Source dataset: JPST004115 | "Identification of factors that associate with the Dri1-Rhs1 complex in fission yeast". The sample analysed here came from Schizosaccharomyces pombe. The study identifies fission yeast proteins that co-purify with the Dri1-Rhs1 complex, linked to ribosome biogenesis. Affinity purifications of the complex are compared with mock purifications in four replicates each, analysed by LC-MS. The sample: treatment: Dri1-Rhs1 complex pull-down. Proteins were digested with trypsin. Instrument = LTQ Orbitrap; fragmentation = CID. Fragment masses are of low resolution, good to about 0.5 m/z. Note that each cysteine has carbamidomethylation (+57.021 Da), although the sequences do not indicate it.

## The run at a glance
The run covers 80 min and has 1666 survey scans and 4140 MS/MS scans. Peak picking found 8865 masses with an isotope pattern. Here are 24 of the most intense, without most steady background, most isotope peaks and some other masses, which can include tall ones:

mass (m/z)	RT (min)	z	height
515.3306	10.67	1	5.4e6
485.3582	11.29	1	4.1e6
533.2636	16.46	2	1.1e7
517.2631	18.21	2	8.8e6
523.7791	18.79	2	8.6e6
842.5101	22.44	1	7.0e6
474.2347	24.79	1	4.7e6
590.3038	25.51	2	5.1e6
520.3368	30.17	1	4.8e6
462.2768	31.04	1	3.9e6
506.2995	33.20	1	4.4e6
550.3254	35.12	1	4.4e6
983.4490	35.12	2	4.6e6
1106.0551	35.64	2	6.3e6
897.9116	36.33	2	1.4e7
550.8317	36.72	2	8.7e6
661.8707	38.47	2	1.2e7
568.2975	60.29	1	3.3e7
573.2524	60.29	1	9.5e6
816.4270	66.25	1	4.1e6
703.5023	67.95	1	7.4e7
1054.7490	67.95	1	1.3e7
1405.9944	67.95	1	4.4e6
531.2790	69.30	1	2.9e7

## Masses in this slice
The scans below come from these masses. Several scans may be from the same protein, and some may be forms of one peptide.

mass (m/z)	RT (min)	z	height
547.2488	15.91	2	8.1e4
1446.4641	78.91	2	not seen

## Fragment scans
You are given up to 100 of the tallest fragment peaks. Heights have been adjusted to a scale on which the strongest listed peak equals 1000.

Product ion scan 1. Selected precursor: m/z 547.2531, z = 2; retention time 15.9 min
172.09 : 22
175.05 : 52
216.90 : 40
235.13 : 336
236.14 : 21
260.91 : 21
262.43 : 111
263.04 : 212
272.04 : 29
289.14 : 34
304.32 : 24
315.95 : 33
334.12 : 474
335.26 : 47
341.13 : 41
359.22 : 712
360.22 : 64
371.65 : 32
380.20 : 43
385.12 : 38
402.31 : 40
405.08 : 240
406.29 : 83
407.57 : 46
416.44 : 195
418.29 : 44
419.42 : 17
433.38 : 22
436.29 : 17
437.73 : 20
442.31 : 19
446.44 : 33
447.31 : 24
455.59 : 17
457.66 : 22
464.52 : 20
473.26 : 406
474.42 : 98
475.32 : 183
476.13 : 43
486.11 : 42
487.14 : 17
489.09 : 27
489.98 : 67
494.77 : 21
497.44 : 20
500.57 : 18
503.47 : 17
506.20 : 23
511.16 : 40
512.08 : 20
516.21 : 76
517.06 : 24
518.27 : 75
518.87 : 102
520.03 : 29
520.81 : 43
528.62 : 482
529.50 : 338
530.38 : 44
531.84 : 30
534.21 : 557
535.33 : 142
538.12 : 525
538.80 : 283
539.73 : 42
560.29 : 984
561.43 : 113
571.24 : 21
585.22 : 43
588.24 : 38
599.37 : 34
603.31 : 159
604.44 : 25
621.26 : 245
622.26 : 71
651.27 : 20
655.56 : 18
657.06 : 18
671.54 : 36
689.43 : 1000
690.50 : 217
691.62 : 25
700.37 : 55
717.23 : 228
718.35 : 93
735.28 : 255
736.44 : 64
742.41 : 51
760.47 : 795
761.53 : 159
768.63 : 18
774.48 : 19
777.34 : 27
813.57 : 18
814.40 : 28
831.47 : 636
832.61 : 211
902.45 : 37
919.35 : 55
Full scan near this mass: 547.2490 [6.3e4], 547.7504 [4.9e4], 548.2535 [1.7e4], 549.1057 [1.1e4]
Best candidate: DFAAESNPSR
Probability: 99%
Protein: General negative regulator of transcription subunit 1 (not1, P87112)
Peaks accounted for: 175.05 y1, 359.22 y3, 473.26 y4, 560.29 y5, 689.43 y6, 760.47 y7, 831.47 y8, 416.44 y8^2, 263.04 b2, 334.12 b3, 405.08 b4, 534.21 b5, 621.26 b6, 735.28 b7, 919.35 b9, 742.41 y7-H2O, 516.21 b5-H2O, 603.31 b6-H2O, 717.23 b7-H2O, 902.45 b9-NH3, 235.13 a2, 506.20 a5, 538.12 prec-H2O^2, 360.22 y3 13C, 474.42 y4 13C, 517.06 b5-H2O 13C, 535.33 b5 13C, 561.43 y5 13C, 604.44 b6-H2O 13C, 622.26 b6 13C, 690.50 y6 13C, 718.35 b7-H2O 13C, 736.44 b7 13C, 761.53 y7 13C, 832.61 y8 13C

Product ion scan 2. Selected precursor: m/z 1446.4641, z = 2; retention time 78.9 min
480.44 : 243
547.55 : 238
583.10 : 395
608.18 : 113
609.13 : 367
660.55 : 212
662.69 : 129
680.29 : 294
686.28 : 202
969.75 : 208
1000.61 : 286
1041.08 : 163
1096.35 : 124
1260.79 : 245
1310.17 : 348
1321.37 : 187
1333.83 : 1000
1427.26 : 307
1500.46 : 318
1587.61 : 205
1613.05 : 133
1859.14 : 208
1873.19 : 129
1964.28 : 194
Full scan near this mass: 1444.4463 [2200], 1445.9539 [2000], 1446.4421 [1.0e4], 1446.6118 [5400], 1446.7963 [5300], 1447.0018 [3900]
Best candidate: no confident match

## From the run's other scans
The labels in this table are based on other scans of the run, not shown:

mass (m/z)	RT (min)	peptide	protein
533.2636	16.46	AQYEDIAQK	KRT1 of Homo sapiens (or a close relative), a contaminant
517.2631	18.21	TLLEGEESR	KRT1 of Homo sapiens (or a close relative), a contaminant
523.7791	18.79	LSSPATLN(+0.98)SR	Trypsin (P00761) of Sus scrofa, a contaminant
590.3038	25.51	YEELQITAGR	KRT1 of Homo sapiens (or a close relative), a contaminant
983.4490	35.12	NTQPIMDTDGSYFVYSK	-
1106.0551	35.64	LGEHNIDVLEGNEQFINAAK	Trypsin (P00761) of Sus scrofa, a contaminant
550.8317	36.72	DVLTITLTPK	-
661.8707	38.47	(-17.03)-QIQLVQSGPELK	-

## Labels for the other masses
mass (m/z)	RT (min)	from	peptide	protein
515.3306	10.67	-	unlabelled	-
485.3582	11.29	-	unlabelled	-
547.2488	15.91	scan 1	DFAAESNPSR	not1
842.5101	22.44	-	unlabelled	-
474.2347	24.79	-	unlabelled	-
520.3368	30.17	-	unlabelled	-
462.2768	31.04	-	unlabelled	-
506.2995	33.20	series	likely an ethoxylated polymer, in a series with steps of C2H4O	-
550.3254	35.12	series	likely an ethoxylated polymer, in a series with steps of C2H4O	-
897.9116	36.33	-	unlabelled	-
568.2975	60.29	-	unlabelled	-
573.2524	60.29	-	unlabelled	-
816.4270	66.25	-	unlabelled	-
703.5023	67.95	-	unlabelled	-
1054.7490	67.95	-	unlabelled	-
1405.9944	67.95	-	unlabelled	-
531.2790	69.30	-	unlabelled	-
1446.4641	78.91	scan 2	unlabelled	-